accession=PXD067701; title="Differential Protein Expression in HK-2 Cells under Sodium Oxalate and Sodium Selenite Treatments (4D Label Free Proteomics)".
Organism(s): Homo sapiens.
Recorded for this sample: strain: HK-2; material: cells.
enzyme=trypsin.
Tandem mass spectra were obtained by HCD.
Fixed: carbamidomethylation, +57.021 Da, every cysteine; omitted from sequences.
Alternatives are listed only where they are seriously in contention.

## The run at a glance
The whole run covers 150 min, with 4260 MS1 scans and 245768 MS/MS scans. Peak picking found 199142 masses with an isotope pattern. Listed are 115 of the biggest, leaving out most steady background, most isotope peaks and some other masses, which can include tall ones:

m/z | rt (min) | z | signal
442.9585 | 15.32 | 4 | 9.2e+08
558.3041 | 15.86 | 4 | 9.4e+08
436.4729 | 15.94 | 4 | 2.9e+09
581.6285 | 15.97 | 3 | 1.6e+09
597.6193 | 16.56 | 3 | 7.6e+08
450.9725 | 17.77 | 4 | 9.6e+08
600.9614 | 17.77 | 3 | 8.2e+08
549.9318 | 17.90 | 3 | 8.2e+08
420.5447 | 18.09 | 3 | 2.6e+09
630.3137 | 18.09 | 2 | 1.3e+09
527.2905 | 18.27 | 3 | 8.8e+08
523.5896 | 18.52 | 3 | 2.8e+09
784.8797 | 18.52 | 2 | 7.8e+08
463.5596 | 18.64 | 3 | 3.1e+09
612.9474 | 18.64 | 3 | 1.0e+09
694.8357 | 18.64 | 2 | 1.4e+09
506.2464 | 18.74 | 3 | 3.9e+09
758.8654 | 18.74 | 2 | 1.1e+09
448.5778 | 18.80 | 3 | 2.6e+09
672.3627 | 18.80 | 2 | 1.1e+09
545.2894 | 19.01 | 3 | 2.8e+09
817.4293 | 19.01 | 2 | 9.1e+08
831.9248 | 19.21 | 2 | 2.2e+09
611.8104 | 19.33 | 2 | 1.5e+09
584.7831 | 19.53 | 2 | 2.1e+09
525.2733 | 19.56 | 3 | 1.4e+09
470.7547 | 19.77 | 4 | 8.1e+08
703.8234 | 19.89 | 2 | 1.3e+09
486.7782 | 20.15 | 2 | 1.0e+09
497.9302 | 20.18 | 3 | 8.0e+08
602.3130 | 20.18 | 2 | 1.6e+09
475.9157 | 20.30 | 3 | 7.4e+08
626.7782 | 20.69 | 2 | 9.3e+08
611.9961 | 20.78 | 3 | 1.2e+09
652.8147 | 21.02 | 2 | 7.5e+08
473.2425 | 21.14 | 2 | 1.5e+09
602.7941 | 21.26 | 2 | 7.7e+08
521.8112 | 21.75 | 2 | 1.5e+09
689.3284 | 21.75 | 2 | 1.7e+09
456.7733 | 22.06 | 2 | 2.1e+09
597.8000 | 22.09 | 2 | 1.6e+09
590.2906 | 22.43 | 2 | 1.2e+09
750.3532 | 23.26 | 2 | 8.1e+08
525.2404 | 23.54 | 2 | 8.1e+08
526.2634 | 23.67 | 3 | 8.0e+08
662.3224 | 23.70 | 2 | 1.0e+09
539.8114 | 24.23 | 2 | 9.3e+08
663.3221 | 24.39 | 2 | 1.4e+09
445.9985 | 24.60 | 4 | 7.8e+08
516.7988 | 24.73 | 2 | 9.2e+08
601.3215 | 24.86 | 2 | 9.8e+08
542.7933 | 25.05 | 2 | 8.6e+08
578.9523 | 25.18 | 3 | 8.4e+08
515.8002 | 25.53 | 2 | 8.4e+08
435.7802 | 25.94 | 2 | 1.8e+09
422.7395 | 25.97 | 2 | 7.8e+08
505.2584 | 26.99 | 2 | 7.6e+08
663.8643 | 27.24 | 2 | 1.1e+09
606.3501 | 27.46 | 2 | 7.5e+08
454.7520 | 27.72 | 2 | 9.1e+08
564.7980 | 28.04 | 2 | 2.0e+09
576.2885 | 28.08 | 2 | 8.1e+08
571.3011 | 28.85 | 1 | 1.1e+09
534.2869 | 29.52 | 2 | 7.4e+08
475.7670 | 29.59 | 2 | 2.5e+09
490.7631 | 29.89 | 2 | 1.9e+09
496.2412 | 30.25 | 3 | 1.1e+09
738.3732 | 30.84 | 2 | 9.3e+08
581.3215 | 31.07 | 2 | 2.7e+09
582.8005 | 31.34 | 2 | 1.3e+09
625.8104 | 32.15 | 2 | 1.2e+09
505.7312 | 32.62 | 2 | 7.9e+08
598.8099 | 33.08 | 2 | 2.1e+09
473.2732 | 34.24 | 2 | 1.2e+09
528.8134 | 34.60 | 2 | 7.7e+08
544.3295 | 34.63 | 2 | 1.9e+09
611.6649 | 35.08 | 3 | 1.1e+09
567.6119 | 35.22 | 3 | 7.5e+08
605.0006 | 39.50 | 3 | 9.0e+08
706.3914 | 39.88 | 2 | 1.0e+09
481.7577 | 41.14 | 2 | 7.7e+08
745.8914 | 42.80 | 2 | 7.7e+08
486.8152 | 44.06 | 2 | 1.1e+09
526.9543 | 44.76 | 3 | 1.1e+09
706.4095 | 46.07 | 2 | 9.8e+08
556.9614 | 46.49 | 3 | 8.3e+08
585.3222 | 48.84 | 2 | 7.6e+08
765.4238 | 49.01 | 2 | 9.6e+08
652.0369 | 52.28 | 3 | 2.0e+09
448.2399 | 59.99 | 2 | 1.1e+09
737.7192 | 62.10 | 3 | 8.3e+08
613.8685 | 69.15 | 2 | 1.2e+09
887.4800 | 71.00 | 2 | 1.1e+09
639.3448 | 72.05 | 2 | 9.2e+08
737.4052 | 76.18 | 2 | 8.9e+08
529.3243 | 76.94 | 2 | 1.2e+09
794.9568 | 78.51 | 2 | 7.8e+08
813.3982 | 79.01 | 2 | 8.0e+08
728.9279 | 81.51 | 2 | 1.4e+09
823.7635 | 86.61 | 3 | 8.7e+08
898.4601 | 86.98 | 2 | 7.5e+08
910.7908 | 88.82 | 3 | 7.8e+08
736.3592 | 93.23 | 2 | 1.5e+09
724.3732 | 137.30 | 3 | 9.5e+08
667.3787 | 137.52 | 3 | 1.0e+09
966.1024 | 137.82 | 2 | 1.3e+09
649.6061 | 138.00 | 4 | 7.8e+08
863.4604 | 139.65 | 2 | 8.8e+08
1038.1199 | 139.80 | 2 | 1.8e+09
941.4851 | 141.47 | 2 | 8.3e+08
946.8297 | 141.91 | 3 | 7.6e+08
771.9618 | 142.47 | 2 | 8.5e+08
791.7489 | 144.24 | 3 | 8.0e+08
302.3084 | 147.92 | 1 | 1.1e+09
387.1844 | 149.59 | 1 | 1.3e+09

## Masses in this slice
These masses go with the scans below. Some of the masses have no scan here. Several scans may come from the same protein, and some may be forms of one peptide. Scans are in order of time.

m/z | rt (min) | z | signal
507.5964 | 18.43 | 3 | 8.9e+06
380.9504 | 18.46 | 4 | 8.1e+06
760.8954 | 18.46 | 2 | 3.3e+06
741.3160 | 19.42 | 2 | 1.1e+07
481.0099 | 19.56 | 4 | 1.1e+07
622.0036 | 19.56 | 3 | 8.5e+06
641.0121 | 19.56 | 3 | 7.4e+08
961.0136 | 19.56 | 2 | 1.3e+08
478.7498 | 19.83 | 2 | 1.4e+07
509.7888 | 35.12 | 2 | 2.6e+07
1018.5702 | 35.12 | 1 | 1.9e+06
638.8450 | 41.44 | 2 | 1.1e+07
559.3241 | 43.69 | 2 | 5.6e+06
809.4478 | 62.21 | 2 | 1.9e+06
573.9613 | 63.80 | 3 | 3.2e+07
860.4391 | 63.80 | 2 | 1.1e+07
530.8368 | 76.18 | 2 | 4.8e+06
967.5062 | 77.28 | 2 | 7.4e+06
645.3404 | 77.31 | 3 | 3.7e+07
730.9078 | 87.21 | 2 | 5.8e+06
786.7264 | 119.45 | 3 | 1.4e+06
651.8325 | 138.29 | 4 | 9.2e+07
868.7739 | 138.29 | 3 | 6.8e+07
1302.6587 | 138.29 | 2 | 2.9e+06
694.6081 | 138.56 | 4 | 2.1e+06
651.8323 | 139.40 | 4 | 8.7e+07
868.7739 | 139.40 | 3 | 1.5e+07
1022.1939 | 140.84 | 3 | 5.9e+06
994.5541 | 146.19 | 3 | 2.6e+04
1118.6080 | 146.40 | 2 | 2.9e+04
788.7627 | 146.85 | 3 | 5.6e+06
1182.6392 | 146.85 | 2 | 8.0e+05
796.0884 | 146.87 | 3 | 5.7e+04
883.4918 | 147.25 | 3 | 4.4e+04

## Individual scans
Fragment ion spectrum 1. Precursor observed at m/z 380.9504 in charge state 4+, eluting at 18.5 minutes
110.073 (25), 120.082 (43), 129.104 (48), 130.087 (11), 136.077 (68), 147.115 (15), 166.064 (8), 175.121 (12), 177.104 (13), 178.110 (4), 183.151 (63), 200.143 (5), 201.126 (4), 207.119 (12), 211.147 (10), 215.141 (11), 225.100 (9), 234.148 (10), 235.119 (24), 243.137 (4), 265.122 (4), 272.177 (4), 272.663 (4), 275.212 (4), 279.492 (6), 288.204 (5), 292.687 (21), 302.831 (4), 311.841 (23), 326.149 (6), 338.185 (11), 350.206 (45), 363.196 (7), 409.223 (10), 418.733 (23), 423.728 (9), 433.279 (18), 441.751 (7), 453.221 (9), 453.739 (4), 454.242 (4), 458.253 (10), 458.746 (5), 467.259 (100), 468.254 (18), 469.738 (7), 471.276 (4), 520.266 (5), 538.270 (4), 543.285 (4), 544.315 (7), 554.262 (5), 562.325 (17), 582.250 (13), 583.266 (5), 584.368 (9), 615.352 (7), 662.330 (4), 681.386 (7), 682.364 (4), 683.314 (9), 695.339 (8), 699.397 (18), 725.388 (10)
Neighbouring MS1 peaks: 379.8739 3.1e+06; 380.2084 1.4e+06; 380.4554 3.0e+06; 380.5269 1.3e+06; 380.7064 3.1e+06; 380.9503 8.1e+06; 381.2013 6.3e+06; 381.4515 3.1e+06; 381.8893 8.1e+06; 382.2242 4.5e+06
Assignment: TSHIDELYESAKK
Confidence in the match: 98%
Other possibilities: none in contention
From: Glutaminase kidney isoform, mitochondrial (GLS, O94925)
Assignments: 110.073 = immonium H, 129.104 = y1-H2O, 130.087 = y1-NH3, 136.077 = immonium Y, 147.115 = y1, 272.663 = y5-H2O(2+), 275.212 = y2, 326.149 = b3, 338.185 = int SHI, 363.196 = y6(2+), 433.279 = y4, 544.315 = y5-H2O, 554.262 = b5, 562.325 = y5, 683.314 = b6, 725.388 = y6

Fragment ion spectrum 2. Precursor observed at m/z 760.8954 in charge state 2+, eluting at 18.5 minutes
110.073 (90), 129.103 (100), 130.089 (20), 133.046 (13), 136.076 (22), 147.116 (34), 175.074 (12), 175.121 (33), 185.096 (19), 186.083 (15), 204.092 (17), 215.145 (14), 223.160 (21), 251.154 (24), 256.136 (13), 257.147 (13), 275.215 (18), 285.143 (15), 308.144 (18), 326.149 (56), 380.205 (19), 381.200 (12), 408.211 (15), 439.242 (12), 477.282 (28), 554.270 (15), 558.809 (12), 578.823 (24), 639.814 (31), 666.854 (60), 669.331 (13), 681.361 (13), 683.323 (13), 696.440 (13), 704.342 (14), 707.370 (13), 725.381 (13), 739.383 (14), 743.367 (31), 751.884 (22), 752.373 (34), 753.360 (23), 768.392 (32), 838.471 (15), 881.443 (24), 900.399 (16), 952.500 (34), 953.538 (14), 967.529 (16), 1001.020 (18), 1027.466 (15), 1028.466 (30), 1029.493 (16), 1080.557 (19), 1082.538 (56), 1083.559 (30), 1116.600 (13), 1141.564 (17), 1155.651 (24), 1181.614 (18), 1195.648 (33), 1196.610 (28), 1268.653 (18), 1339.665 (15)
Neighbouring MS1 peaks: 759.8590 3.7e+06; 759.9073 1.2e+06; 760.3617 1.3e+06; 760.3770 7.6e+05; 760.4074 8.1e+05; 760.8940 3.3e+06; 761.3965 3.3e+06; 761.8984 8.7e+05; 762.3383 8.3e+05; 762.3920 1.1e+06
Same neutral mass as scan 1, at another charge and at about the same time. Recurring here: that scan's b3, b5, y1 and y6.
Assignment: TSHIDELYESAKK
Confidence in the match: 99%
Other possibilities: none in contention
From: Glutaminase kidney isoform, mitochondrial (GLS, O94925)
Assignments: 110.073 = immonium H, 129.103 = y1-H2O, 130.089 = y1-NH3, 136.076 = immonium Y, 147.116 = y1, 326.149 = b3, 554.270 = b5, 666.854 = y11(2+), 707.370 = y6-H2O, 725.381 = y6, 751.884 = parent-H2O(2+), 752.373 = parent-NH3(2+), 838.471 = y7, 967.529 = y8, 1082.538 = y9, 1195.648 = y10

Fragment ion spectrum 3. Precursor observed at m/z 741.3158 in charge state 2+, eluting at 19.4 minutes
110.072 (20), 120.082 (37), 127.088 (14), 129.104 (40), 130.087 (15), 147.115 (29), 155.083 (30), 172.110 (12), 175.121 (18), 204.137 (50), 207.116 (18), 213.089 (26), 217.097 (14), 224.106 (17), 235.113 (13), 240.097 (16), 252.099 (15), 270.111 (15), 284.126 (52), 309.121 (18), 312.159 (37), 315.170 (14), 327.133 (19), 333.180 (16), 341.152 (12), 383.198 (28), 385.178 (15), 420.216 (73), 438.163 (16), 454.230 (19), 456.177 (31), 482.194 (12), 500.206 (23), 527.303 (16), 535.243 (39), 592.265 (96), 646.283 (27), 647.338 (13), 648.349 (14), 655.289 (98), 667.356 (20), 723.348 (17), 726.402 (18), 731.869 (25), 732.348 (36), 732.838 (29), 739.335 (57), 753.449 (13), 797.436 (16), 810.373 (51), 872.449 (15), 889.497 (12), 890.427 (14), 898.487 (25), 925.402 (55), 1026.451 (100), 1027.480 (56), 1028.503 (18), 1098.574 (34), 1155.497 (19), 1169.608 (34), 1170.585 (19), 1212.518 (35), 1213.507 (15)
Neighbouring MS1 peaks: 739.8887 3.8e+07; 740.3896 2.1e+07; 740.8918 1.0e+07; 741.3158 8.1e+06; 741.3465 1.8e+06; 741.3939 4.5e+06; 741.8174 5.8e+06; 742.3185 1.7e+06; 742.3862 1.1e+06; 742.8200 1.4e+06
Assignment: DGPGETDAFGN(deam)SEGK
Confidence in the match: 99%
Other possibilities: none in contention
From: Glutaminase kidney isoform, mitochondrial (GLS, O94925)
Assignments: 120.082 = immonium F, 127.088 = int GP-CO, 129.104 = y1-H2O, 130.087 = y1-NH3, 147.115 = y1, 155.083 = int GP, 204.137 = y2, 252.099 = b3-H2O, 270.111 = b3, 284.126 = int PGE, 309.121 = b4-H2O, 315.170 = y3-H2O, 327.133 = b4, 333.180 = y3, 341.152 = int GPGE, 385.178 = int PGET, 420.216 = y4, 438.163 = b5-H2O, 456.177 = b5, 500.206 = int PGETD, 535.243 = y5, 592.265 = y6, 646.283 = y13-H2O(2+), 655.289 = y13(2+), 739.335 = y7, 810.373 = y8, 925.402 = y9, 1026.451 = y10, 1155.497 = y11, 1212.518 = y12

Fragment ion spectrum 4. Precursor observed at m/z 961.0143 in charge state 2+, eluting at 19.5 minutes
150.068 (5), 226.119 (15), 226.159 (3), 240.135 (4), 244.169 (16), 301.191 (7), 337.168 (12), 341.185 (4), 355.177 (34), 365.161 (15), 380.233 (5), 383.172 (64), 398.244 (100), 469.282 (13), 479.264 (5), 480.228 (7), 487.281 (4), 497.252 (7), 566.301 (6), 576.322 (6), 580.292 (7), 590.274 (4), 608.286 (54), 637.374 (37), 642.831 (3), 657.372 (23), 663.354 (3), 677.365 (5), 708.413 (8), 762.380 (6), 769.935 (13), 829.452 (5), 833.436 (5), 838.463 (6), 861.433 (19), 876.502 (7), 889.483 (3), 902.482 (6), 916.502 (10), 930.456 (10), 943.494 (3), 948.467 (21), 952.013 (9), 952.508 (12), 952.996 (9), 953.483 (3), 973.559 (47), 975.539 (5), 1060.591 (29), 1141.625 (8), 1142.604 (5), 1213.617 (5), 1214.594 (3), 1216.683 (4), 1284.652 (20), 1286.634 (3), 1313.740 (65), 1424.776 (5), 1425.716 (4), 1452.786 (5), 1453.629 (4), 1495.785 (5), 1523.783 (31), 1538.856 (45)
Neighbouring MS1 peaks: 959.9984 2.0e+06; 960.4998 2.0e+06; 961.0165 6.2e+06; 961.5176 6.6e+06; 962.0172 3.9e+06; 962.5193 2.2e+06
Assignment: GSTHPQPGVSPPAAPAAPGPK
Confidence in the match: 99%
Other possibilities: none in contention
From: Glutaminase kidney isoform, mitochondrial (GLS, O94925)
Assignments: 226.119 = int PQ, 226.159 = y2-H2O, 240.135 = int PAA, 244.169 = y2, 301.191 = y3, 341.185 = int PGVS, 355.177 = a4, 365.161 = b4-H2O, 380.233 = y4-H2O, 383.172 = b4, 398.244 = y4, 469.282 = y5, 479.264 = int PQPGV, 480.228 = b5, 487.281 = y11(2+), 566.301 = int PQPGVS, 580.292 = a6, 590.274 = b6-H2O, 608.286 = b6, 637.374 = y7, 642.831 = b14(2+), 657.372 = y15(2+), 708.413 = y8, 769.935 = y17(2+), 829.452 = y18-H2O(2+), 833.436 = a9, 838.463 = y18(2+), 861.433 = b9, 876.502 = y10, 930.456 = b10-H2O, 948.467 = b10, 952.013 = parent-H2O(2+), 952.508 = parent-NH3(2+), 973.559 = y11, 1060.591 = y12, 1213.617 = b13, 1216.683 = y14, 1284.652 = b14, 1313.740 = y15, 1424.776 = y16-NH3, 1495.785 = a17, 1523.783 = b17, 1538.856 = y17

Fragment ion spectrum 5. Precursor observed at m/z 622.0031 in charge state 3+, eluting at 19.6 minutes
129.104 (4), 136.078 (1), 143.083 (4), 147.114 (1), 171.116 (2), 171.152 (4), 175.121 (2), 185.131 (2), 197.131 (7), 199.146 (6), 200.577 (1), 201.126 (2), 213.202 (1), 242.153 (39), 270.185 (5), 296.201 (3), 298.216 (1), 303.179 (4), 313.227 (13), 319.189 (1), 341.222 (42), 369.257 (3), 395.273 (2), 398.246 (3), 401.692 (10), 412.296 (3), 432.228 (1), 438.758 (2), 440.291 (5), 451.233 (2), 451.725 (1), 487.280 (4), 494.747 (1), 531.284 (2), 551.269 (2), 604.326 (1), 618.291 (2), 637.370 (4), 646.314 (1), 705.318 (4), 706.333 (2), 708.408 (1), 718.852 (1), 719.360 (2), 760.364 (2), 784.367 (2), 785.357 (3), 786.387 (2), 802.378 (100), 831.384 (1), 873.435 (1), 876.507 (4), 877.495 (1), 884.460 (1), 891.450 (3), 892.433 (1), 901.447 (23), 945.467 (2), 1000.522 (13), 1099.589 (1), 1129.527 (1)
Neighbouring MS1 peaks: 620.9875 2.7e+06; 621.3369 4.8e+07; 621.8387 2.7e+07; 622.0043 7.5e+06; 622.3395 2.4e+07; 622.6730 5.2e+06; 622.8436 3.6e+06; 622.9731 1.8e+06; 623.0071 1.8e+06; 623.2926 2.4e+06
Relative to scan 4, the neutral mass is about 57.03 Da lighter. The two peak together, so the shorter may have broken off the longer in the ion source. The peaks in common include that scan's y4, y7, y8, y10 and y11(2+). Moved by the same mass: that scan's b6 to 551.269 (b5 here), b10 to 891.450 (b9 here).
Assignment: STHPQPGVSPPAAPAAPGPK
Confidence in the match: 80%
Other possibilities: none in contention
From: Glutaminase kidney isoform, mitochondrial (GLS, O94925), if the peptide is right
Assignments: 129.104 = y1-H2O, 147.114 = y1, 319.189 = y7(2+), 398.246 = y4, 438.758 = y10(2+), 487.280 = y11(2+), 494.747 = b10(2+), 551.269 = b5, 637.370 = y7, 708.408 = y8, 786.387 = b8-H2O, 873.435 = b9-H2O, 876.507 = y10, 891.450 = b9

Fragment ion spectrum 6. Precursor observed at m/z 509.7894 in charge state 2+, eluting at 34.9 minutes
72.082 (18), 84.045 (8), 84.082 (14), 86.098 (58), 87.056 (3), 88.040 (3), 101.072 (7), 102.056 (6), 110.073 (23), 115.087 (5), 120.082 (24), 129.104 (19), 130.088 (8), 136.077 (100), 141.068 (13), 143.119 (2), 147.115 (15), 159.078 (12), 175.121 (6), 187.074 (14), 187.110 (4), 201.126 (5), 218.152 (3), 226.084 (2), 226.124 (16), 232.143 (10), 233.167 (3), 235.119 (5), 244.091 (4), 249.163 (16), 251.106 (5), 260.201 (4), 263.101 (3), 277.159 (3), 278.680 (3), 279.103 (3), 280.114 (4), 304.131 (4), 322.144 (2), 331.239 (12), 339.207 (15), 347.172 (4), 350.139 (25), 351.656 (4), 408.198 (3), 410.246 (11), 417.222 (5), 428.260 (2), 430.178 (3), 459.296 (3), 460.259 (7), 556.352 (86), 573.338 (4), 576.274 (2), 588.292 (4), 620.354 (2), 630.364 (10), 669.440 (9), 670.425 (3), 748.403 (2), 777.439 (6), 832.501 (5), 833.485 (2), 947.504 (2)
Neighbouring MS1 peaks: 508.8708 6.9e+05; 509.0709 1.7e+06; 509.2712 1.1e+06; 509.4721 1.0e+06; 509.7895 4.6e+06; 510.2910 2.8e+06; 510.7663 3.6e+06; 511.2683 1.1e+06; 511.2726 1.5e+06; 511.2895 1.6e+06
Assignment: ADYIPQLAK
Confidence in the match: 99%
Other possibilities: none in contention
From: Glutaminase kidney isoform, mitochondrial (GLS, O94925)
Assignments: 84.045 = immonium Q-NH3, 84.082 = immonium K-NH3, 86.098 = immonium L/I, 88.040 = immonium D, 101.072 = immonium Q, 129.104 = y1-H2O, 130.088 = y1-NH3, 136.077 = immonium Y, 147.115 = y1, 159.078 = a2, 187.074 = b2, 201.126 = y2-NH3, 218.152 = y2, 226.124 = int PQ, 249.163 = int YI-CO, 251.106 = int DY-CO, 277.159 = int YI, 278.680 = y5(2+), 279.103 = int DY, 322.144 = a3, 331.239 = y3, 339.207 = int IPQ, 350.139 = b3, 410.246 = int PQLA, 459.296 = y4, 556.352 = y5, 669.440 = y6, 832.501 = y7

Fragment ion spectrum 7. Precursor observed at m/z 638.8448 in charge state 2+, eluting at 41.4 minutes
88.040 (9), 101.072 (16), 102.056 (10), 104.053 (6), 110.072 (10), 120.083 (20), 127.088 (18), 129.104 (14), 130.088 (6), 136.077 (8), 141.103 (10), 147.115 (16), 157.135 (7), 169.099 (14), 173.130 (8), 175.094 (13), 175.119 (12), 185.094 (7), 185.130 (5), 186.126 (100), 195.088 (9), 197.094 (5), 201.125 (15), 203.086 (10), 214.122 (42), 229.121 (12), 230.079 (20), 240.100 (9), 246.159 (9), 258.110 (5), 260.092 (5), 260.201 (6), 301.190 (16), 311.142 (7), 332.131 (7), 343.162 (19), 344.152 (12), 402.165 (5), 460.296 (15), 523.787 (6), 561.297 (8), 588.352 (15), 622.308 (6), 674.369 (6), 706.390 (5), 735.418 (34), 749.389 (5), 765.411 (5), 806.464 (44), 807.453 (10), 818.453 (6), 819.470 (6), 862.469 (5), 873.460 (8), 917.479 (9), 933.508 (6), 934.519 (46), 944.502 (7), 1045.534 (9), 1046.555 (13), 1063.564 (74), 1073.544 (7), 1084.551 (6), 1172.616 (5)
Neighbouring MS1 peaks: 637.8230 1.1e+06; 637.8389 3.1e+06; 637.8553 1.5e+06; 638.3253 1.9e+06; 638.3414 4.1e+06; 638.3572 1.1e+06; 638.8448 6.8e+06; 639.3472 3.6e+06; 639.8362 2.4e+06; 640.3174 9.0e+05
Assignment: NVEQAFQTIAR
Confidence in the match: 99%
Other possibilities: none in contention
From: Ras-related protein Rab-7a (RAB7A, P51149)
Assignments: 101.072 = immonium Q, 102.056 = immonium E, 120.083 = immonium F, 157.135 = int IA-CO, 175.119 = y1, 185.130 = int IA, 186.126 = a2, 197.094 = b2-NH3, 201.125 = int VE-CO, 214.122 = b2, 229.121 = int VE, 240.100 = int EQ-H2O, 246.159 = y2, 258.110 = int EQ, 343.162 = b3, 460.296 = y4, 588.352 = y5, 735.418 = y6, 806.464 = y7, 917.479 = y8-NH3, 934.519 = y8, 1045.534 = y9-H2O, 1046.555 = y9-NH3, 1063.564 = y9, 1084.551 = b10-H2O

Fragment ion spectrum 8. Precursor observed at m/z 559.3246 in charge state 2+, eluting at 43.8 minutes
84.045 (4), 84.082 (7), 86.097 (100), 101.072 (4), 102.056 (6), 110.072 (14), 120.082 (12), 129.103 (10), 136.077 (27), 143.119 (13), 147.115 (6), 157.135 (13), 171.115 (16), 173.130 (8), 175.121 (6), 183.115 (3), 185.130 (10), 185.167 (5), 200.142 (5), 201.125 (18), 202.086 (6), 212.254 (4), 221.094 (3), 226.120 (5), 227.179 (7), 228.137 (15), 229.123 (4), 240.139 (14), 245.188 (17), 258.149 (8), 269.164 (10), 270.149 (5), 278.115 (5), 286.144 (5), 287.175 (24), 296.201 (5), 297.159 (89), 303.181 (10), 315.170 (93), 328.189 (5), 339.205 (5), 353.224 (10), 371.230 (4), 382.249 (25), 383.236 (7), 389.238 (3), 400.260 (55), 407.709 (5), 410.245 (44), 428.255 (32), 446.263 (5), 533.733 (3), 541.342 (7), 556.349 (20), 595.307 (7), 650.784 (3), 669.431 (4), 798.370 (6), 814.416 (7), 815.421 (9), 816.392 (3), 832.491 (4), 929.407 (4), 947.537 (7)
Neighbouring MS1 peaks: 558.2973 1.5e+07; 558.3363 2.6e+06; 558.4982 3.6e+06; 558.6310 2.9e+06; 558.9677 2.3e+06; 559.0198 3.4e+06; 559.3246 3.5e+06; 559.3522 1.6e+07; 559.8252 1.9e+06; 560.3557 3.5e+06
Against scan 6, the neutral mass is about 99.07 Da heavier. The peaks in common include scan 6's y1, y5, y6 and y7. Moved by the same mass: scan 6's b2 to 286.144 (b3 here).
Assignment: VADYIPQLAK
Confidence in the match: 99%
Other possibilities: none in contention
From: Glutaminase kidney isoform, mitochondrial (GLS, O94925)
Assignments: 84.045 = immonium Q-NH3, 84.082 = immonium K-NH3, 86.097 = immonium L/I, 101.072 = immonium Q, 129.103 = y1-H2O, 136.077 = immonium Y, 143.119 = a2, 147.115 = y1, 171.115 = b2, 200.142 = y2-H2O, 201.125 = y2-NH3, 258.149 = a3, 286.144 = b3, 339.205 = int IPQ, 410.245 = int PQLA, 556.349 = y5, 669.431 = y6, 832.491 = y7, 947.537 = y8

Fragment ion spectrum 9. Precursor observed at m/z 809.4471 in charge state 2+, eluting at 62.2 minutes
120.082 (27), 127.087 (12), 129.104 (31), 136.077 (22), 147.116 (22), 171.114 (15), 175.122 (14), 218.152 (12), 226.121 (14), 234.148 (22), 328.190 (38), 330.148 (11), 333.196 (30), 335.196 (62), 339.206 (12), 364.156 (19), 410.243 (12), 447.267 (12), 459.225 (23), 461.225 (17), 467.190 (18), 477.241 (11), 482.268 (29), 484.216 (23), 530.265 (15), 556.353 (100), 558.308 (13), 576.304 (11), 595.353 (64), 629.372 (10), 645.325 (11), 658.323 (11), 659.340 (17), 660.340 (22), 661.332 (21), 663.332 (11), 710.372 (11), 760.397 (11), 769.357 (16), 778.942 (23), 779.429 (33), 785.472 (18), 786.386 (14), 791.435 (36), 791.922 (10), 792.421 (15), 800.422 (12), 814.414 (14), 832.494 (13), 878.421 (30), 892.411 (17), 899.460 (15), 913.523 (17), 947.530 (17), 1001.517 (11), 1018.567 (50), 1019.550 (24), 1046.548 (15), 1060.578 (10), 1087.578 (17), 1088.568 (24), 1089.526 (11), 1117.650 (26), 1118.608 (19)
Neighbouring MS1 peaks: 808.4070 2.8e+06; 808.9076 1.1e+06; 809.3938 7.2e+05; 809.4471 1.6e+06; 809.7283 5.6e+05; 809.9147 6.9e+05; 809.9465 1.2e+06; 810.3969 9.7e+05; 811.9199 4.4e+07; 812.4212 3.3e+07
Assignment: QSGGK(carb)VADYIPQLAK
Confidence in the match: 40%
Other possibilities: none in contention
From: Glutaminase kidney isoform, mitochondrial (GLS, O94925), if the peptide is right
Assignments: 129.104 = y1-H2O, 136.077 = immonium Y, 147.116 = y1, 218.152 = y2, 330.148 = b4, 339.206 = int IPQ, 410.243 = int PQLA, 484.216 = b5-NH3, 556.353 = y5, 769.357 = b8-NH3, 786.386 = b8, 800.422 = parent-H2O(2+), 832.494 = y7, 947.530 = y8, 1018.567 = y9, 1117.650 = y10

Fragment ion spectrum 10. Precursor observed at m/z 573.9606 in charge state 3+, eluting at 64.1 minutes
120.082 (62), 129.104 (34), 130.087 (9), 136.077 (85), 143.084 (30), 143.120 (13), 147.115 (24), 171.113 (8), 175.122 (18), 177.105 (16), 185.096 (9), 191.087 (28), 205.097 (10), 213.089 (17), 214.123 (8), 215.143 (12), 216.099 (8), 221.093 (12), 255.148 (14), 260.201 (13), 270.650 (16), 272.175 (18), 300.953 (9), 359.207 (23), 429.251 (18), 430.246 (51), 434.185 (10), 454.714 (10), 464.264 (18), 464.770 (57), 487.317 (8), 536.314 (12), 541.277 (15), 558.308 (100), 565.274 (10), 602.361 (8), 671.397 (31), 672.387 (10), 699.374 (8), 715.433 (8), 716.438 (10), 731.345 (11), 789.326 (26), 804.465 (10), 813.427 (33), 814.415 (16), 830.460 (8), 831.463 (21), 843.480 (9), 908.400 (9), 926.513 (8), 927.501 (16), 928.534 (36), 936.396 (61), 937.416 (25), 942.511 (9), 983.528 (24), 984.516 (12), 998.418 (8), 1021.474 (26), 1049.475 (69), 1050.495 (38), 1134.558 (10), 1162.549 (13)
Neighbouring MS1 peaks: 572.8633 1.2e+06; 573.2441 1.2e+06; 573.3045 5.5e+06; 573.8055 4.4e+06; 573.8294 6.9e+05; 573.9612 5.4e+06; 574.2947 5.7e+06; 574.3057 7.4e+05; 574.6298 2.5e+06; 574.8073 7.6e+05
Assignment: DSWRDEFLIQASPR
Confidence in the match: 99%
Other possibilities: none in contention
From: Ras-related protein Rab-7a (RAB7A, P51149)
Assignments: 120.082 = immonium F, 175.122 = y1, 255.148 = y2-NH3, 270.650 = y5-H2O(2+), 272.175 = y2, 359.207 = y3, 430.246 = y4, 541.277 = y5-NH3, 558.308 = y5, 671.397 = y6, 789.326 = b6, 908.400 = a7, 936.396 = b7, 1049.475 = b8, 1162.549 = b9

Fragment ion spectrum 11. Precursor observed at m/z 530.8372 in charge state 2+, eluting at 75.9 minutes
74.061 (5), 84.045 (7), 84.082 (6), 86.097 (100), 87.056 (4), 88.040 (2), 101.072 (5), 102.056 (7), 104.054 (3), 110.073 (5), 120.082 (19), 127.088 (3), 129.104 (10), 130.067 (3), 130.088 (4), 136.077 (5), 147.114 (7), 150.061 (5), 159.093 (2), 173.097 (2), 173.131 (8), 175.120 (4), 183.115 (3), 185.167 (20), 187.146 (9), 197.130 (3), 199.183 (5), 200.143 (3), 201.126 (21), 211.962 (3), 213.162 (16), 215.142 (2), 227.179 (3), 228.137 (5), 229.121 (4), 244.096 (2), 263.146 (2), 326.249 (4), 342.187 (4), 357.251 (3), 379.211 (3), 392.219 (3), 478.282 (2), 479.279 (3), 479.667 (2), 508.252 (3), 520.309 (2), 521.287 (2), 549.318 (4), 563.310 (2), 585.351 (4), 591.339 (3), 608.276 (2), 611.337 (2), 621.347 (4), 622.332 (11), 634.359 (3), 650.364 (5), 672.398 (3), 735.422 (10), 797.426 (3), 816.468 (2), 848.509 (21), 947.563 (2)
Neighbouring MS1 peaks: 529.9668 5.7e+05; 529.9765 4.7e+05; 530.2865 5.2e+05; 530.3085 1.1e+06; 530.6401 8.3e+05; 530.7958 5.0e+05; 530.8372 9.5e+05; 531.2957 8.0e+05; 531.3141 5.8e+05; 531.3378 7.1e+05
Assignment: IVLLTQAFR
Confidence in the match: 99%
Other possibilities: none in contention
From: Glutaminase kidney isoform, mitochondrial (GLS, O94925) (or a close relative)
Assignments: 74.061 = immonium T, 84.045 = immonium Q-NH3, 86.097 = immonium L/I, 101.072 = immonium Q, 120.082 = immonium F, 175.120 = y1, 185.167 = a2, 187.146 = int LT-CO, 197.130 = int LT-H2O, 199.183 = int LL-CO, 213.162 = b2, 215.142 = int LT, 227.179 = int LL, 326.249 = b3, 521.287 = y4, 622.332 = y5, 735.422 = y6, 848.509 = y7, 947.563 = y8

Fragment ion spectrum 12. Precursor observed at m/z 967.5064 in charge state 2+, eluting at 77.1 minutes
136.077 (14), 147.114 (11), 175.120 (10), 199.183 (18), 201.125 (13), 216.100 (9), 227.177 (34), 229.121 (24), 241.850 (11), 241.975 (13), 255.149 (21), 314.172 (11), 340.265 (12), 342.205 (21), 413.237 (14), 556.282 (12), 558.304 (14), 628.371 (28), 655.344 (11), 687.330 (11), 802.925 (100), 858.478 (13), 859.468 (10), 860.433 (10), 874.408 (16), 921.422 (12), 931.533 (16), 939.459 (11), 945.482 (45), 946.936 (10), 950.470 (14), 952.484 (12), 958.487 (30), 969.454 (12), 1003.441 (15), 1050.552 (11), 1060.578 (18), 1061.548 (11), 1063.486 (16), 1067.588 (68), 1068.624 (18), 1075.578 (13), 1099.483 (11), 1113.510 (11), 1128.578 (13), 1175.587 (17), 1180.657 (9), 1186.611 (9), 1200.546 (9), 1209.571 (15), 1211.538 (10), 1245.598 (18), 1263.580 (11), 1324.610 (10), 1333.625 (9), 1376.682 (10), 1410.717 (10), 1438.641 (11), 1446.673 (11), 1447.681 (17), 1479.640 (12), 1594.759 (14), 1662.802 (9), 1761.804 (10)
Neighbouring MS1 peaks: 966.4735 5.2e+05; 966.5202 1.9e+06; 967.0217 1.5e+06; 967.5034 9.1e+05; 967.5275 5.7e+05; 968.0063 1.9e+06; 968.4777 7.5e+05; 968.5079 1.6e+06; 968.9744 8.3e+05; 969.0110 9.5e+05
Against scan 10, the neutral mass is about 214.14 Da heavier. The peaks in common include that scan's y1 and y5. Moved by the same mass: that scan's b9 to 1376.682 (b11 here).
Assignment: TLDSWRDEFLIQASPR
Confidence in the match: 99%
Other possibilities: none in contention
From: Ras-related protein Rab-7a (RAB7A, P51149)
Assignments: 175.120 = y1, 255.149 = y2-NH3, 558.304 = y5, 802.925 = y13(2+), 860.433 = y14(2+), 874.408 = b7, 931.533 = y8, 958.487 = parent-H2O(2+), 1003.441 = b8, 1060.578 = y9, 1175.587 = y10, 1245.598 = b10-H2O, 1263.580 = b10, 1376.682 = b11, 1662.802 = b14

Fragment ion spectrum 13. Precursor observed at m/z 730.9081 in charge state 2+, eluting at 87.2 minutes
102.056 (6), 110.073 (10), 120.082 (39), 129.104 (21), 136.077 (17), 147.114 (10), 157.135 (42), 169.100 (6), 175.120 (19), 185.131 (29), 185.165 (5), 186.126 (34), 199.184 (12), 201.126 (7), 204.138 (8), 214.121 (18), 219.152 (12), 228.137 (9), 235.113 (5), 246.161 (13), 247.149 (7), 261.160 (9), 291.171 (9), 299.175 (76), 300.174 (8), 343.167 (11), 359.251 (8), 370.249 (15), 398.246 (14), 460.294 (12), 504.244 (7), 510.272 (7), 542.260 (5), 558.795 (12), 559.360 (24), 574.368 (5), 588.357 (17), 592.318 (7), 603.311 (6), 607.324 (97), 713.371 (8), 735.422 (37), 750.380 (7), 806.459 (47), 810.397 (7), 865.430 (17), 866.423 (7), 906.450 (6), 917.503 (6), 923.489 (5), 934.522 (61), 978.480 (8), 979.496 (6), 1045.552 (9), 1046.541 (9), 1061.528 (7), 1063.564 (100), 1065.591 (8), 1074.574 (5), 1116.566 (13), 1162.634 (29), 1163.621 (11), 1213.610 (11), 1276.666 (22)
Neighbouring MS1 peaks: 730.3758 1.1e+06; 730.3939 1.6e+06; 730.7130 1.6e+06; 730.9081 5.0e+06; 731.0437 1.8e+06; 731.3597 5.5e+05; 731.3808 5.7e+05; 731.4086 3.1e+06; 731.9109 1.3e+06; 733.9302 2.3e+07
Relative to scan 7, this peptide measures about 184.13 Da heavier. Recurring here: scan 7's y1, y2, y4, y5, y6, y7, y8 and y9. Shifted by that mass: that scan's b2 to 398.246 (b4 here).
Assignment: AINVEQAFQTIAR
Confidence in the match: 99%
Other possibilities: none in contention
From: Ras-related protein Rab-7a (RAB7A, P51149)
Assignments: 102.056 = immonium E, 120.082 = immonium F, 157.135 = a2, 175.120 = y1, 185.131 = b2, 186.126 = int NV-CO, 214.121 = int NV, 228.137 = int IN, 246.161 = y2, 299.175 = b3, 343.167 = int NVE, 370.249 = a4, 398.246 = b4, 460.294 = y4, 588.357 = y5, 735.422 = y6, 806.459 = y7, 917.503 = y8-NH3, 934.522 = y8, 1045.552 = y9-H2O, 1046.541 = y9-NH3, 1063.564 = y9, 1162.634 = y10, 1276.666 = y11

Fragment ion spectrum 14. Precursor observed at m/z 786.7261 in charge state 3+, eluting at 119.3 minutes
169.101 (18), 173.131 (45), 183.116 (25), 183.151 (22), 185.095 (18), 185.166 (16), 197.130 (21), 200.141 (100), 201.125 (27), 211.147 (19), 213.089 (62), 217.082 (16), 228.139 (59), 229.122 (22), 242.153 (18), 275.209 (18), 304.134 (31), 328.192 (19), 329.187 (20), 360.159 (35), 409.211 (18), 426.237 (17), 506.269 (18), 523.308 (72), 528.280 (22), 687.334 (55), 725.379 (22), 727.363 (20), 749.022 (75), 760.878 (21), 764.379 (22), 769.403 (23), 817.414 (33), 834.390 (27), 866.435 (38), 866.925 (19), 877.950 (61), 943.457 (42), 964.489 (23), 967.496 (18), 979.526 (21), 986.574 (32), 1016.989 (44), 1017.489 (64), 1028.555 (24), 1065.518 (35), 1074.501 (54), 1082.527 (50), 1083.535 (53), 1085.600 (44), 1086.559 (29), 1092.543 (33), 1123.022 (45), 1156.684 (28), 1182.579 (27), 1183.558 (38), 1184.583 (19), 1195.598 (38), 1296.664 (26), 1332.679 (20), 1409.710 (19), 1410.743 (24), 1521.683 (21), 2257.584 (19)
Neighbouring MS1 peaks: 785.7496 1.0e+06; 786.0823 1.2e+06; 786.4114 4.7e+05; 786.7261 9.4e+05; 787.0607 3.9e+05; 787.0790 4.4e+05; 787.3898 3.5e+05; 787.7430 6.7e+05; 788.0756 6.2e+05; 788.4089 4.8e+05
Assignment: IPDFMSFTSHIDELYESAKK
Confidence in the match: 99%
Other possibilities: none in contention
From: Glutaminase kidney isoform, mitochondrial (GLS, O94925)
Assignments: 183.151 = a2, 211.147 = b2, 275.209 = y2, 725.379 = y6, 749.022 = y19(3+), 760.878 = y13(2+), 877.950 = y15(2+), 943.457 = y16(2+), 967.496 = y8, 1016.989 = y17(2+), 1017.489 = y17(2+) isotope, 1065.518 = y9-NH3, 1074.501 = y18(2+), 1082.527 = y9, 1083.535 = y9 isotope, 1123.022 = y19(2+), 1195.598 = y10, 1332.679 = y11

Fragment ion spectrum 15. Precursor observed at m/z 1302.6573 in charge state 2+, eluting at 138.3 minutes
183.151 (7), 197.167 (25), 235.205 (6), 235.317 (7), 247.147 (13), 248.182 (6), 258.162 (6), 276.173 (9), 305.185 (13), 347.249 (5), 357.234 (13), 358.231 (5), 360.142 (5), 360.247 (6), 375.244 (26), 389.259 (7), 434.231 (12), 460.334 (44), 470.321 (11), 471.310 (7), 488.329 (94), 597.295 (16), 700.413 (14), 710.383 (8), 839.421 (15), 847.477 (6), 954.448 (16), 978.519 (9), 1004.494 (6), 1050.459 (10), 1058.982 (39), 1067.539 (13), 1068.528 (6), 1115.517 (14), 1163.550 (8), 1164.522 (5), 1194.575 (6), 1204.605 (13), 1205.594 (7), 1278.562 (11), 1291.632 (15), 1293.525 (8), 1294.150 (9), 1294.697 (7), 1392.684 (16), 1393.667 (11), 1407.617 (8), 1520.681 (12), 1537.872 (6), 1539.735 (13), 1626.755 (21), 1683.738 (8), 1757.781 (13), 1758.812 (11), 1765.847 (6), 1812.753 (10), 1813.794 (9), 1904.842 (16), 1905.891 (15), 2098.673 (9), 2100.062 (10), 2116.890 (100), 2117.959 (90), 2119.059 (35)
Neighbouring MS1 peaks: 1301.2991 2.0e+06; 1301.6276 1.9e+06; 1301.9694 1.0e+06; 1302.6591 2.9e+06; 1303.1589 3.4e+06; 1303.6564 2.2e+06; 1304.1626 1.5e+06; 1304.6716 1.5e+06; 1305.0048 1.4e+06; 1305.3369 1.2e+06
Assignment: KFVIPDFMSFTSHIDELYESAK
Confidence in the match: 99%
Other possibilities: none in contention
From: Glutaminase kidney isoform, mitochondrial (GLS, O94925)
Assignments: 247.147 = int FV, 248.182 = a2, 258.162 = b2-H2O, 276.173 = b2, 305.185 = y3, 347.249 = a3, 357.234 = b3-H2O, 375.244 = b3, 434.231 = y4, 460.334 = a4, 470.321 = b4-H2O, 471.310 = b4-NH3, 488.329 = b4, 597.295 = y5, 700.413 = b6, 710.383 = y6, 839.421 = y7, 847.477 = b7, 954.448 = y8, 978.519 = b8, 1004.494 = b17(2+), 1050.459 = y18-NH3(2+), 1058.982 = y18(2+), 1067.539 = y9, 1115.517 = y19(2+), 1204.605 = y10, 1291.632 = y11, 1294.150 = parent-NH3(2+), 1392.684 = y12, 1539.735 = y13, 1626.755 = y14, 1757.781 = y15, 1765.847 = b15, 1904.842 = y16

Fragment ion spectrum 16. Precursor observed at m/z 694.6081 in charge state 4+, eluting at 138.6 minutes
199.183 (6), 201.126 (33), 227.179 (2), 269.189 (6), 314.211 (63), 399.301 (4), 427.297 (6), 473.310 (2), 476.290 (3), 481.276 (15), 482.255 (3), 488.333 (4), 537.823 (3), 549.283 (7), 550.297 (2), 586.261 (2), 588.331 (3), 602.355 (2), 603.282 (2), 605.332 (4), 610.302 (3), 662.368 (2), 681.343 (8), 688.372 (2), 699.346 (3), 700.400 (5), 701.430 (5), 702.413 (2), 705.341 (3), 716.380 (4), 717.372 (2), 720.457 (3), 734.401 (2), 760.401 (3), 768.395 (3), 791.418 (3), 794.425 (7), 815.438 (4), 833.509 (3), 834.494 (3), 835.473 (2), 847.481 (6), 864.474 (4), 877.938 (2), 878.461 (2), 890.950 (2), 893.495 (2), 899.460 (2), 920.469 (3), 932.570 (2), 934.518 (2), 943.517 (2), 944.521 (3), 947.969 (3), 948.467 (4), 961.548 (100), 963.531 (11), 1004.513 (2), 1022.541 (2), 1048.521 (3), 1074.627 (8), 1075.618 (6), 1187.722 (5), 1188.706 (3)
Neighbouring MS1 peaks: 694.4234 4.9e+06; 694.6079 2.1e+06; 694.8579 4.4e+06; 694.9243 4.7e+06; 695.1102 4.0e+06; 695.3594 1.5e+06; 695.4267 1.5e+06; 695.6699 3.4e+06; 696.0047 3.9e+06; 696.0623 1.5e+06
Assignment: KFVIPDFMSFTSHIDELYESAKK(carb)
Confidence in the match: 30%
Other possibilities: KFVIPDFMSFTSHIDELYESAK(carb)K, probability 10%
Too few site-determining ions to place the modification firmly.
From: Glutaminase kidney isoform, mitochondrial (GLS, O94925), if the peptide is right
Assignments for the first candidate: 476.290 = y4, 488.333 = b4, 605.332 = y5, 700.400 = b6, 768.395 = y6, 847.481 = b7, 890.950 = y15-NH3(2+), 899.460 = y15(2+), 947.969 = b16(2+), 948.467 = b16(2+) isotope, 1004.513 = b17(2+), 1048.521 = b9-NH3

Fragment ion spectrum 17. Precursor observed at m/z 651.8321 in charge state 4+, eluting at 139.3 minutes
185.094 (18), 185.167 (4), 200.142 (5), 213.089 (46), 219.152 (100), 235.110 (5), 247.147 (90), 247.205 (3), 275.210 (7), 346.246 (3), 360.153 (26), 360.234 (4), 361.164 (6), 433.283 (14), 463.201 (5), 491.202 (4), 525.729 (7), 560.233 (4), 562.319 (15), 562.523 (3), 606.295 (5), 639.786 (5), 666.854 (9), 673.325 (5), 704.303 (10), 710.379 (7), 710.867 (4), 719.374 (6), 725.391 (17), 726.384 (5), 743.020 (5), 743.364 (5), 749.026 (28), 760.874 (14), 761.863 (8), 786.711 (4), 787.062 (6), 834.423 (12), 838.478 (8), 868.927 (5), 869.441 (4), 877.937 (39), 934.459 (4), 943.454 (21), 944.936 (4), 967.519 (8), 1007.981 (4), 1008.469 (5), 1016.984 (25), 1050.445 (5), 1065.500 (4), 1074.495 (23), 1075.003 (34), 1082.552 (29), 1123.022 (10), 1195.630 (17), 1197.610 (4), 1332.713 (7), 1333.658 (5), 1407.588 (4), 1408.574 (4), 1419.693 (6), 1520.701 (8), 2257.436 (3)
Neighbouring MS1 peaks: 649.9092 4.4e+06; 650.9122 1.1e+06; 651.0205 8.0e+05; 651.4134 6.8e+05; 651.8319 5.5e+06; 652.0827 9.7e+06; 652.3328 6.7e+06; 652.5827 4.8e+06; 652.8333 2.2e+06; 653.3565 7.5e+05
Compared with scan 14, the neutral mass is about 246.14 Da heavier. The peaks in common include that scan's y9, y13(2+), y15(2+), y16(2+), y17(2+), y18(2+), y19(2+) and y19(3+).
Assignment: FVIPDFMSFTSHIDELYESAKK
Confidence in the match: 99%
Other possibilities: none in contention
From: Glutaminase kidney isoform, mitochondrial (GLS, O94925)
Assignments: 185.094 = int PD-CO, 200.142 = int AK, 213.089 = int PD, 219.152 = a2, 235.110 = int SF, 247.147 = b2, 275.210 = y2, 346.246 = y3, 360.234 = b3, 433.283 = y4, 491.202 = int PDFM, 562.319 = y5, 666.854 = y11(2+), 719.374 = b6, 725.391 = y6, 749.026 = y19(3+), 760.874 = y13(2+), 761.863 = b13(2+), 786.711 = y20(3+), 834.423 = y14(2+), 838.478 = y7, 868.927 = y15-H2O(2+), 869.441 = y15-NH3(2+), 877.937 = y15(2+), 934.459 = y16-H2O(2+), 943.454 = y16(2+), 967.519 = y8, 1007.981 = y17-H2O(2+), 1008.469 = y17-NH3(2+), 1016.984 = y17(2+), 1065.500 = y9-NH3, 1074.495 = y18(2+), 1075.003 = y18(2+) isotope, 1082.552 = y9, 1123.022 = y19(2+), 1195.630 = y10, 1332.713 = y11, 1419.693 = y12

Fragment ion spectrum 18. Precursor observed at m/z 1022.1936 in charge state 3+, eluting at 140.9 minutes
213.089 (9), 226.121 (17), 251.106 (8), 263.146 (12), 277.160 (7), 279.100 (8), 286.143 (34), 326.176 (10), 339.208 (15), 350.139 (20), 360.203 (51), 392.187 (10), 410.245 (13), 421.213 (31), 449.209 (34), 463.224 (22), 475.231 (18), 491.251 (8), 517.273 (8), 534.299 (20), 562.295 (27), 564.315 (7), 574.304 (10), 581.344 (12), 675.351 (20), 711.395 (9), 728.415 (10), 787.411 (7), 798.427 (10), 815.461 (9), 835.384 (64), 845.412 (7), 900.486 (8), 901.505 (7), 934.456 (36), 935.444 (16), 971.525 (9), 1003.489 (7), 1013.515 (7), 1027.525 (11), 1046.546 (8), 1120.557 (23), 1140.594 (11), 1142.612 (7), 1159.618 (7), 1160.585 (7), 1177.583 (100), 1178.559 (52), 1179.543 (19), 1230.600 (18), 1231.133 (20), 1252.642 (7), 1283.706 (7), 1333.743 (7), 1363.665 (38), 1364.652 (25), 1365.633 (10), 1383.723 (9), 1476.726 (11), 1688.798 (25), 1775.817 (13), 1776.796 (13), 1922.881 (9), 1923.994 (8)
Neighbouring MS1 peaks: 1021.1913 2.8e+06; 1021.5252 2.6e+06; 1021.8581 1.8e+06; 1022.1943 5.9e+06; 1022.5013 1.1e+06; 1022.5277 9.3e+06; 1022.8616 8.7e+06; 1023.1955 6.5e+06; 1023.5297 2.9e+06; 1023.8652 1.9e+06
Assignment: unassigned

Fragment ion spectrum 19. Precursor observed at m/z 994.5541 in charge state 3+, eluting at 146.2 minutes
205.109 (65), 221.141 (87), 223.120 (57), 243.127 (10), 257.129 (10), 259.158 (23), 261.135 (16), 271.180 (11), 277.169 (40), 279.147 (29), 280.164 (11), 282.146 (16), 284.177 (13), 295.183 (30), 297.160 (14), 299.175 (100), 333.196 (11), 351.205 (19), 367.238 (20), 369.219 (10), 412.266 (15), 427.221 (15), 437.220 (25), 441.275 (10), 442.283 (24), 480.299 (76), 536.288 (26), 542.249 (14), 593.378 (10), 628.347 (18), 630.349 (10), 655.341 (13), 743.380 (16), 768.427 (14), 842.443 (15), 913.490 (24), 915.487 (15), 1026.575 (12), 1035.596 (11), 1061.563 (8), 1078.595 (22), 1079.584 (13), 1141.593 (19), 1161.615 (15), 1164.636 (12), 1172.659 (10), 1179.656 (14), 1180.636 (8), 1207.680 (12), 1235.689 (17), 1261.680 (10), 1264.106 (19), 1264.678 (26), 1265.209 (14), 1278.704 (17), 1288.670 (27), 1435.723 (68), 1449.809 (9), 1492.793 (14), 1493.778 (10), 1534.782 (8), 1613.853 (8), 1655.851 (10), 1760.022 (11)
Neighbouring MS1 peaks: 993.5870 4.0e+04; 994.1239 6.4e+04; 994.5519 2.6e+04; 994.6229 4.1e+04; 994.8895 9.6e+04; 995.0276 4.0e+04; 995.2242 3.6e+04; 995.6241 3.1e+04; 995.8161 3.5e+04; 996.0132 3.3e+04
Assignment: unidentified

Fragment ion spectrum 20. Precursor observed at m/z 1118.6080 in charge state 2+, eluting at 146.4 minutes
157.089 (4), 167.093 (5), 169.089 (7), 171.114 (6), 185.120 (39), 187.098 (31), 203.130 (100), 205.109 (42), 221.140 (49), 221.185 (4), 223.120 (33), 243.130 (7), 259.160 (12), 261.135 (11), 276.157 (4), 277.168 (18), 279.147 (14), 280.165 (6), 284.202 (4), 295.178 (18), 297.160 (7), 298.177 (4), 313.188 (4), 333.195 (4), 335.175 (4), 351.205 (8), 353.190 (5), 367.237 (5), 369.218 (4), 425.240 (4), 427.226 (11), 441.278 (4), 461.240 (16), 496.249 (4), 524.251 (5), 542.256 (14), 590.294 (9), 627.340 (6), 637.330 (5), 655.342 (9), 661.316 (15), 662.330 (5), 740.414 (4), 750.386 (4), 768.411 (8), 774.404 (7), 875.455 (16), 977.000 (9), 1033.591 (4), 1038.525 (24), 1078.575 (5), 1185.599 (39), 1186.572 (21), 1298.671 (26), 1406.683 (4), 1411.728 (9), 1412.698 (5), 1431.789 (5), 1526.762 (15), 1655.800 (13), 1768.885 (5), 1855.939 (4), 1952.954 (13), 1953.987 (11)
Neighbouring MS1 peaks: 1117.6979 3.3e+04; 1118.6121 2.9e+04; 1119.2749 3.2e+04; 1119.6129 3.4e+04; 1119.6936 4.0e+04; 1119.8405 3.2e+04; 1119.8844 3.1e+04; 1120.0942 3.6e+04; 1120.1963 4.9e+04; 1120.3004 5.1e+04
Assignment: GLLPSLEDLLFYTIAEGQEK
Confidence in the match: 99%
Other possibilities: none in contention
From: Glutaminase kidney isoform, mitochondrial (GLS, O94925)
Assignments: 171.114 = b2, 276.157 = y2, 280.165 = int LPS-H2O, 284.202 = b3, 298.177 = int LPS, 461.240 = y4, 661.316 = y6, 774.404 = y7, 875.455 = y8, 977.000 = y17(2+), 1033.591 = b10-H2O, 1038.525 = y9, 1185.599 = y10, 1298.671 = y11, 1411.728 = y12, 1526.762 = y13, 1655.800 = y14, 1768.885 = y15, 1855.939 = y16, 1952.954 = y17

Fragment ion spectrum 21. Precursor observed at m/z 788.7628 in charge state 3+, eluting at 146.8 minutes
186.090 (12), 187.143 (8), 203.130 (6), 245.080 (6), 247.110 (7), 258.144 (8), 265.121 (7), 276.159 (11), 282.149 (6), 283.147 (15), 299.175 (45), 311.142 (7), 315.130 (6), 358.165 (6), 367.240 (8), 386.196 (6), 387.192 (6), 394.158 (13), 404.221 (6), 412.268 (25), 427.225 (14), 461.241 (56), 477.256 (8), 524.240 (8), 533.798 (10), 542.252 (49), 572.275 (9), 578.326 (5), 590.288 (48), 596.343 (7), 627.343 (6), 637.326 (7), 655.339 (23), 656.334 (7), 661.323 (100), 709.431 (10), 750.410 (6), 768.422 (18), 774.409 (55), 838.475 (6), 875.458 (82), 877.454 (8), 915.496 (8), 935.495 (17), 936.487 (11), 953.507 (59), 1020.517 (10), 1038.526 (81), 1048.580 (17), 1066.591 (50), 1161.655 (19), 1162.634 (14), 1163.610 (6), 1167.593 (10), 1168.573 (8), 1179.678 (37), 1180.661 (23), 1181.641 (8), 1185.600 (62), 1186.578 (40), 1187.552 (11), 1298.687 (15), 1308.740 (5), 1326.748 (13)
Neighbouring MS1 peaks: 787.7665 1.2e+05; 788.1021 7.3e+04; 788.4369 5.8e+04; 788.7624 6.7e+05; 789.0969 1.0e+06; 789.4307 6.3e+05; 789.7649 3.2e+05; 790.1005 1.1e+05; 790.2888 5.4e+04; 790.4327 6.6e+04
Compared with scan 20, the neutral mass is about 128.07 Da heavier. Recurring here: scan 20's y2, y4, y6, y7, y8, y9, y10 and y11. Shifted by that mass: scan 20's b2 to 299.175 (b3 here).
Assignment: QGLLPSLEDLLFYTIAEGQEK
Confidence in the match: 99%
Other possibilities: none in contention
From: Glutaminase kidney isoform, mitochondrial (GLS, O94925)
Assignments: 186.090 = b2, 245.080 = int ED, 247.110 = int YT-H2O, 265.121 = int YT, 276.159 = y2, 282.149 = b3-NH3, 283.147 = int FY-CO, 299.175 = b3, 311.142 = int FY, 358.165 = int LED, 387.192 = y3-NH3, 404.221 = y3, 427.225 = int PSLE, 461.241 = y4, 542.252 = int PSLED, 572.275 = y5-H2O, 590.288 = y5, 596.343 = b6, 655.339 = int PSLEDL, 661.323 = y6, 709.431 = b7, 774.409 = y7, 838.475 = b8, 875.458 = y8, 935.495 = b9-H2O, 936.487 = b9-NH3, 953.507 = b9, 1020.517 = y9-H2O, 1038.526 = y9, 1048.580 = b10-H2O, 1066.591 = b10, 1167.593 = y10-H2O, 1168.573 = y10-NH3, 1179.678 = b11, 1185.600 = y10, 1298.687 = y11, 1308.740 = b12-H2O, 1326.748 = b12

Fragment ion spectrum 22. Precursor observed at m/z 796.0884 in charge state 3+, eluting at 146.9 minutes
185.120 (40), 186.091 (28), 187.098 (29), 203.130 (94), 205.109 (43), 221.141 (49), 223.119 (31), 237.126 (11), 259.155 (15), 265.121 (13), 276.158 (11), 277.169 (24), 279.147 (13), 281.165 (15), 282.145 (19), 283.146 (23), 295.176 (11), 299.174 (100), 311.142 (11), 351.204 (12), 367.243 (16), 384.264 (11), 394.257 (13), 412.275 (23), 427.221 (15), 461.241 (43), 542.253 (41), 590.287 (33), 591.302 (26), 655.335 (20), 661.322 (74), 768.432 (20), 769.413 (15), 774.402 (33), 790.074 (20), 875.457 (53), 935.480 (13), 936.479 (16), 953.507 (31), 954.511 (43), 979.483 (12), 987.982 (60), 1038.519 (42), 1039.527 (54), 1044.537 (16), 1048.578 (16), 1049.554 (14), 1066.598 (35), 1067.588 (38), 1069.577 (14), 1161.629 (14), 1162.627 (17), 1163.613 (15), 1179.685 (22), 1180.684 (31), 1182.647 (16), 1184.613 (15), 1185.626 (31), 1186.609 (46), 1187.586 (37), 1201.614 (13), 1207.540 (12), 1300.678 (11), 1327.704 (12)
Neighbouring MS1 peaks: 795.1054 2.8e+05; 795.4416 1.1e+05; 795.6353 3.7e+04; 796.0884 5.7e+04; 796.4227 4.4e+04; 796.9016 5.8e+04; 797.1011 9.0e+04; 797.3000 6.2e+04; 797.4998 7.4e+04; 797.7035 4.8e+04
Assignment: unassigned

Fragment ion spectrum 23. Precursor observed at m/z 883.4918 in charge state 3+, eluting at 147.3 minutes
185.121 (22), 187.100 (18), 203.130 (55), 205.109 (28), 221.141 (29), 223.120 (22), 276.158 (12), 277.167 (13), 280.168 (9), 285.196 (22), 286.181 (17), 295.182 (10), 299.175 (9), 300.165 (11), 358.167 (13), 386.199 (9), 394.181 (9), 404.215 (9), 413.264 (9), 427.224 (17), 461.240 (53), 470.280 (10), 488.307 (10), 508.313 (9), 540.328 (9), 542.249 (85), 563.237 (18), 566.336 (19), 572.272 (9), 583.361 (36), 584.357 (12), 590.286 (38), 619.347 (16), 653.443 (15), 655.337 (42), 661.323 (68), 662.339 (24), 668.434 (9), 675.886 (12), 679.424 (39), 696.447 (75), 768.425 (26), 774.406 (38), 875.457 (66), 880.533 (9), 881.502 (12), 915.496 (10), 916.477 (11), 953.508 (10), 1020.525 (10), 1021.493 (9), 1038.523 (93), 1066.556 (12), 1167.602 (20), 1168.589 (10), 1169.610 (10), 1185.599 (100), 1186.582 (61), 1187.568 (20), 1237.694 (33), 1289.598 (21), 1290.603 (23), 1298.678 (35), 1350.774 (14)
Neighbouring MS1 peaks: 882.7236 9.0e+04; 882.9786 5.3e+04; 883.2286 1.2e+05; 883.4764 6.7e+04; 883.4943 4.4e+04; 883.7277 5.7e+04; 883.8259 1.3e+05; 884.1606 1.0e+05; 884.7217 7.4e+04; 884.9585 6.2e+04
Relative to scan 21, the neutral mass is about 284.19 Da heavier. The peaks in common include that scan's y4, y5, y6, y7, y8, y9, y10 and y11. Moved by the same mass: that scan's b2 to 470.280 (b4 here), b3 to 583.361 (b5 here), b6 to 880.533 (b8 here), b9 to 1237.694 (b11 here), b10 to 1350.774 (b12 here).
Assignment: IK(carb)QGLLPSLEDLLFYTIAEGQEK
Confidence in the match: 80%
Other possibilities: (carb)-IKQGLLPSLEDLLFYTIAEGQEK, probability 5%
Too few site-determining ions to place the modification firmly.
From: Glutaminase kidney isoform, mitochondrial (GLS, O94925)
Assignments for the first candidate: 276.158 = y2, 285.196 = b2, 286.181 = int TIA, 299.175 = int QGL, 358.167 = int LED, 404.215 = y3, 427.224 = int PSLE, 461.240 = y4, 470.280 = b4, 488.307 = b9-H2O(2+), 542.249 = int PSLED, 566.336 = b5-NH3, 572.272 = y5-H2O, 583.361 = b5, 590.286 = y5, 619.347 = b11(2+), 655.337 = int PSLEDL, 661.323 = y6, 675.886 = b12(2+), 679.424 = b6-NH3, 696.447 = b6, 774.406 = y7, 875.457 = y8, 880.533 = b8, 1021.493 = y9-NH3, 1038.523 = y9, 1185.599 = y10, 1237.694 = b11, 1298.678 = y11, 1350.774 = b12

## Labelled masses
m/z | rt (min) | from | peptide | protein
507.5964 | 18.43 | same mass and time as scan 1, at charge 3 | TSHIDELYESAKK | GLS
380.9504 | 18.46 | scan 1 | TSHIDELYESAKK | GLS
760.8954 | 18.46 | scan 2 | TSHIDELYESAKK | GLS
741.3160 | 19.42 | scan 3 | DGPGETDAFGN(deam)SEGK | GLS
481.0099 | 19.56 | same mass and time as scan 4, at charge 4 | GSTHPQPGVSPPAAPAAPGPK | GLS
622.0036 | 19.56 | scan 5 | STHPQPGVSPPAAPAAPGPK (uncertain) | GLS, if the peptide is right
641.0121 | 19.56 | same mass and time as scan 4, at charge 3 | GSTHPQPGVSPPAAPAAPGPK | GLS
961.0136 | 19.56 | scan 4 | GSTHPQPGVSPPAAPAAPGPK | GLS
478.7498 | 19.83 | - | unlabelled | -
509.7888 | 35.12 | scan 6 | ADYIPQLAK | GLS
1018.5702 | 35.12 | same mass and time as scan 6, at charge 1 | ADYIPQLAK | GLS
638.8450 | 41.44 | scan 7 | NVEQAFQTIAR | RAB7A
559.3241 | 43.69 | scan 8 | VADYIPQLAK | GLS
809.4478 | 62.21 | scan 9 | QSGGK(carb)VADYIPQLAK (only a guess) | GLS, if the peptide is right
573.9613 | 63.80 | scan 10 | DSWRDEFLIQASPR | RAB7A
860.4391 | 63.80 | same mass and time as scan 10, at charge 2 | DSWRDEFLIQASPR | RAB7A
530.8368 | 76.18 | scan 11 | IVLLTQAFR | GLS (or a close relative)
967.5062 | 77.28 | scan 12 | TLDSWRDEFLIQASPR | RAB7A
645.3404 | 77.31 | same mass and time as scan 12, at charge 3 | TLDSWRDEFLIQASPR | RAB7A
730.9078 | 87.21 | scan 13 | AINVEQAFQTIAR | RAB7A
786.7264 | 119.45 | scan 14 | IPDFMSFTSHIDELYESAKK | GLS
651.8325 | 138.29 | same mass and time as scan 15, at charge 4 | KFVIPDFMSFTSHIDELYESAK | GLS
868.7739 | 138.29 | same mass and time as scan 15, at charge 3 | KFVIPDFMSFTSHIDELYESAK | GLS
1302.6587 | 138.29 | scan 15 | KFVIPDFMSFTSHIDELYESAK | GLS
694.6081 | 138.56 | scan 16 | KFVIPDFMSFTSHIDELYESAKK(carb) (only a guess) | GLS, if the peptide is right
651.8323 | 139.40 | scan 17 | FVIPDFMSFTSHIDELYESAKK | GLS
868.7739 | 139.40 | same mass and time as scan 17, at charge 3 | FVIPDFMSFTSHIDELYESAKK | GLS
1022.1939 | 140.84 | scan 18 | unlabelled | -
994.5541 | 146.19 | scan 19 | unlabelled | -
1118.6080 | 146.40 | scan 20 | GLLPSLEDLLFYTIAEGQEK | GLS
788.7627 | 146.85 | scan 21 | QGLLPSLEDLLFYTIAEGQEK | GLS
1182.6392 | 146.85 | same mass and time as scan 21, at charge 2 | QGLLPSLEDLLFYTIAEGQEK | GLS
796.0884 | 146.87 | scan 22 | unlabelled | -
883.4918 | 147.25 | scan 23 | IK(carb)QGLLPSLEDLLFYTIAEGQEK (site uncertain) | GLS

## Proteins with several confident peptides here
- Scans 1, 2, 3, 4, 6, 8, 11, 14, 15, 17, 20, 21 and 23: 12 peptides of Glutaminase kidney isoform, mitochondrial (GLS, O94925). These scans cover residues 86-121, 131-153, 208-216, 218-240 and 246-255 of its 669 residues. 1 of the peptides could also come from a close relative. Scans 5, 9 and 16 may belong here too.
- Scans 7, 10, 12 and 13: 4 peptides of Ras-related protein Rab-7a (RAB7A, P51149). These scans cover residues 98-113 and 159-171 of its 207 residues.